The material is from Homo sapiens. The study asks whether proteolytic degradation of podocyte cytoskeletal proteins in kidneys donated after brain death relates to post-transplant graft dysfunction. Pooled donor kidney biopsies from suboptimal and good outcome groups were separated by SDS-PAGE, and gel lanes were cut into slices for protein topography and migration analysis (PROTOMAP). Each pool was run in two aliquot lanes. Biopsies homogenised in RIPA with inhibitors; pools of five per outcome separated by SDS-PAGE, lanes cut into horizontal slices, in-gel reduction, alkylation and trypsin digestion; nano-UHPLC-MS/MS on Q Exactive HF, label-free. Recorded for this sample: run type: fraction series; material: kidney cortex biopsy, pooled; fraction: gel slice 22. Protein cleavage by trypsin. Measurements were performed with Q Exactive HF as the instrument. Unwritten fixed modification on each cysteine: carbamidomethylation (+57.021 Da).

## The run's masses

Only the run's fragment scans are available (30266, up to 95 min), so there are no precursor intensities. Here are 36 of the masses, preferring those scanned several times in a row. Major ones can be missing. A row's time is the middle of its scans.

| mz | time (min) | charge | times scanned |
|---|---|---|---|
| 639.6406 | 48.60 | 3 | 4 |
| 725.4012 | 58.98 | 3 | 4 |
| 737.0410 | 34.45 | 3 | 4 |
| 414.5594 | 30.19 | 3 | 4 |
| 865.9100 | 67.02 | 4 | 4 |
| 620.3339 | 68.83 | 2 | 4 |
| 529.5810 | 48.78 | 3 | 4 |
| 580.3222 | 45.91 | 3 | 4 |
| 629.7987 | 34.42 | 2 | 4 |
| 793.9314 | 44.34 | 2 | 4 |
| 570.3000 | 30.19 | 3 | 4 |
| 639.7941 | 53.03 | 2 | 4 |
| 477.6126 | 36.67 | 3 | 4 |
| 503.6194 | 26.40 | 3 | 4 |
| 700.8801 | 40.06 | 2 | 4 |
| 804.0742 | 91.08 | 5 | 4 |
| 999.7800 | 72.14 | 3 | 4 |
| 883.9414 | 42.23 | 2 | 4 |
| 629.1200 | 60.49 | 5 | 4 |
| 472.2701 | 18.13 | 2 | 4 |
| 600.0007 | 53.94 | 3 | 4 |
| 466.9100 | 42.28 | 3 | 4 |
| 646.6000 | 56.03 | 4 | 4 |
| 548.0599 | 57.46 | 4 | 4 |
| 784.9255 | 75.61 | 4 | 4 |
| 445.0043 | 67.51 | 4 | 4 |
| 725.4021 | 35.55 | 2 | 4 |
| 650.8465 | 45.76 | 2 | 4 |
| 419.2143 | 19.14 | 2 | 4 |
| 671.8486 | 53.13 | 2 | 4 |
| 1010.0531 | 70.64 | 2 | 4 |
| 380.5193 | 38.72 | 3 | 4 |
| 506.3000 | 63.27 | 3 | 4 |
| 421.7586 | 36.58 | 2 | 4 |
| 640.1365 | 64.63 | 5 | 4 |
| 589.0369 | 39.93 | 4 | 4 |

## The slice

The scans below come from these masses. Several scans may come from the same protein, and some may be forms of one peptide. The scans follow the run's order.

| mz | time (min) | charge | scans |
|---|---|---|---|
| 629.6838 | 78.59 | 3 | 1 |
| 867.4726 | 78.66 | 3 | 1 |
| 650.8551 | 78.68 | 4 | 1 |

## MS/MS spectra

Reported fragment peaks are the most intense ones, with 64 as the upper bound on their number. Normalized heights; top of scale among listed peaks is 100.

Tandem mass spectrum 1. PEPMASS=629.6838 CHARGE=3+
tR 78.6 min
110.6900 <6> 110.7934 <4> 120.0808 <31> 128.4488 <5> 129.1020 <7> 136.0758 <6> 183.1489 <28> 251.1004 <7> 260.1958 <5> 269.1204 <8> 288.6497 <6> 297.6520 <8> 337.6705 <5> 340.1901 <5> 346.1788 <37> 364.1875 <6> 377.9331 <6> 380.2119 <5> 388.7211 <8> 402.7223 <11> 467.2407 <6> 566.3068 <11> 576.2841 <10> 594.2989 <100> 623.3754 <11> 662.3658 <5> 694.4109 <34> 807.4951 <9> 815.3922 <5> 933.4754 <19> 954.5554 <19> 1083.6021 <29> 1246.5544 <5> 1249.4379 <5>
Match: ERPPNPIEFLASYLLK
Match confidence: 99%
Alternatives: none
From: Protein dpy-30 homolog (DPY30, Q9C005)
Peak labels:
Imm-F 120.0808
y1-H2O 129.1020
Imm-Y 136.0758
SY internal 251.1004
y2 260.1958
b2-NH3 269.1204
b5-H2O++ 288.6497
b5++ 297.6520
b6++ 346.1788
SYL internal 364.1875
b7++ 402.7223
b8++ 467.2407
a5 566.3068
b5-H2O 576.2841
b5 594.2989
y5 623.3754
y6 694.4109
y7 807.4951
b8 933.4754
y8 954.5554
y9 1083.6021

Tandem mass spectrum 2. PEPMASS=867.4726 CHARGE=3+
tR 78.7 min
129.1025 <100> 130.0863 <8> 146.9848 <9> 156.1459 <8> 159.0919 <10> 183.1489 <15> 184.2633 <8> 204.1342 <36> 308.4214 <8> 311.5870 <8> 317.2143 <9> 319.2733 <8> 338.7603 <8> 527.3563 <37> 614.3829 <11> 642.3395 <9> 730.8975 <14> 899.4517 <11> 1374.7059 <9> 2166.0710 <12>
Match: KVEGDIWALQKDVEDFLSPLLGK
Match confidence: 90%
Alternatives: none
From: Large ribosomal subunit protein mL49 (MRPL49, Q13405)
Peak labels:
y1-H2O 129.1025
y1-NH3 130.0863
Imm-W 159.0919
y2 204.1342
y3 317.2143
y5 527.3563
y6 614.3829
b6 642.3395
y13++ 730.8975
b8 899.4517

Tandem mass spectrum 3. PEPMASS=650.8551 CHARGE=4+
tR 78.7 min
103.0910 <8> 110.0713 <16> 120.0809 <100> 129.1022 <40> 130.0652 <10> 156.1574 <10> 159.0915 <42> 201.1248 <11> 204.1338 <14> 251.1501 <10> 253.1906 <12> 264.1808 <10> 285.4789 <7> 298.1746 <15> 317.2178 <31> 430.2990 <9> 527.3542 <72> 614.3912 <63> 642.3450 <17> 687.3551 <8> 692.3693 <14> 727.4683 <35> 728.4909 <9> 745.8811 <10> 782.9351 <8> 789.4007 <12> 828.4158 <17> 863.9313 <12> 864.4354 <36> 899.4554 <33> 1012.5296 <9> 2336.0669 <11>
The same neutral mass as scan 2, in a different charge state and at about the same time. Shared peaks include that scan's b6, b8, y2, y3, y5 and y6.
Match: KVEGDIWALQKDVEDFLSPLLGK
Match confidence: 99%
Alternatives: none
From: Large ribosomal subunit protein mL49 (MRPL49, Q13405)
Peak labels:
Imm-F 120.0809
y1-H2O 129.1022
Imm-W 159.0915
LS internal 201.1248
y2 204.1338
y5++ 264.1808
LSP internal 298.1746
y3 317.2178
y4 430.2990
y5 527.3542
y6 614.3912
b6 642.3450
b12++ 692.3693
y7 727.4683
b7 828.4158
b15++ 863.9313
b8 899.4554
b9 1012.5296

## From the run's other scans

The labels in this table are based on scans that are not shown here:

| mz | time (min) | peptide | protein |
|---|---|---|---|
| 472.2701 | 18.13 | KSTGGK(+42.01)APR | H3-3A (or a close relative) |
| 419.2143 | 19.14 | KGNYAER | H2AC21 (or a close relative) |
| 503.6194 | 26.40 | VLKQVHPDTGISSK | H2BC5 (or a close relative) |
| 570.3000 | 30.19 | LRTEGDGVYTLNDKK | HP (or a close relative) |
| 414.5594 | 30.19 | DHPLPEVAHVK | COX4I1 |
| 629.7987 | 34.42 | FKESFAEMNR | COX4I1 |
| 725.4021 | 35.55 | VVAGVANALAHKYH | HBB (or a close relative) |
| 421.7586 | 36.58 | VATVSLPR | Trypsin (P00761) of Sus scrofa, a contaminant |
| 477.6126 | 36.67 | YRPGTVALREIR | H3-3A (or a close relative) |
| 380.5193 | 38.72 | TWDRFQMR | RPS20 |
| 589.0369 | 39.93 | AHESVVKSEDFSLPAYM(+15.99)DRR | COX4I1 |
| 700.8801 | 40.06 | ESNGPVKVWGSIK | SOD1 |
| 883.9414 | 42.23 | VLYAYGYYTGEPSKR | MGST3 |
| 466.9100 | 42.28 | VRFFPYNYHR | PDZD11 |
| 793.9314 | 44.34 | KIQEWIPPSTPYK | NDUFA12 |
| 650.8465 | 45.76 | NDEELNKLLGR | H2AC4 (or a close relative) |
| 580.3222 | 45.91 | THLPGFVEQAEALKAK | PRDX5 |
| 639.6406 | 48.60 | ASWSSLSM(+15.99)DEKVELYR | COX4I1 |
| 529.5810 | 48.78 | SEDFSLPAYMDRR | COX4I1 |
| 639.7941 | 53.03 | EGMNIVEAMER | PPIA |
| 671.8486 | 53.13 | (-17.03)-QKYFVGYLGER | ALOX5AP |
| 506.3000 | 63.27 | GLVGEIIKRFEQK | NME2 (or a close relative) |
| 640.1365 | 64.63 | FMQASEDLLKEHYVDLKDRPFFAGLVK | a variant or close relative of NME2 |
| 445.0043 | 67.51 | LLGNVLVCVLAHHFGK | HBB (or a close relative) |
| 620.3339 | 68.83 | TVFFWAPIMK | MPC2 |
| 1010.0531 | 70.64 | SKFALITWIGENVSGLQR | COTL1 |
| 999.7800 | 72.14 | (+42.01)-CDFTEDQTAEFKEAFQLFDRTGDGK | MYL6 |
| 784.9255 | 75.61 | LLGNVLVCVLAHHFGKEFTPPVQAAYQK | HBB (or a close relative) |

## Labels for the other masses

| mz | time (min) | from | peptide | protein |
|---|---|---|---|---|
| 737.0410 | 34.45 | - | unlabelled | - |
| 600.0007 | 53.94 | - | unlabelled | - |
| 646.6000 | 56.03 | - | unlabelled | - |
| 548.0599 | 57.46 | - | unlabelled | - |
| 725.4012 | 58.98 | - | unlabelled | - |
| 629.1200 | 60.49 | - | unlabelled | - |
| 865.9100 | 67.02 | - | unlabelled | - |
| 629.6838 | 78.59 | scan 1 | ERPPNPIEFLASYLLK | DPY30 |
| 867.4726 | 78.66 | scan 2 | KVEGDIWALQKDVEDFLSPLLGK | MRPL49 |
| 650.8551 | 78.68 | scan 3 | KVEGDIWALQKDVEDFLSPLLGK | MRPL49 |
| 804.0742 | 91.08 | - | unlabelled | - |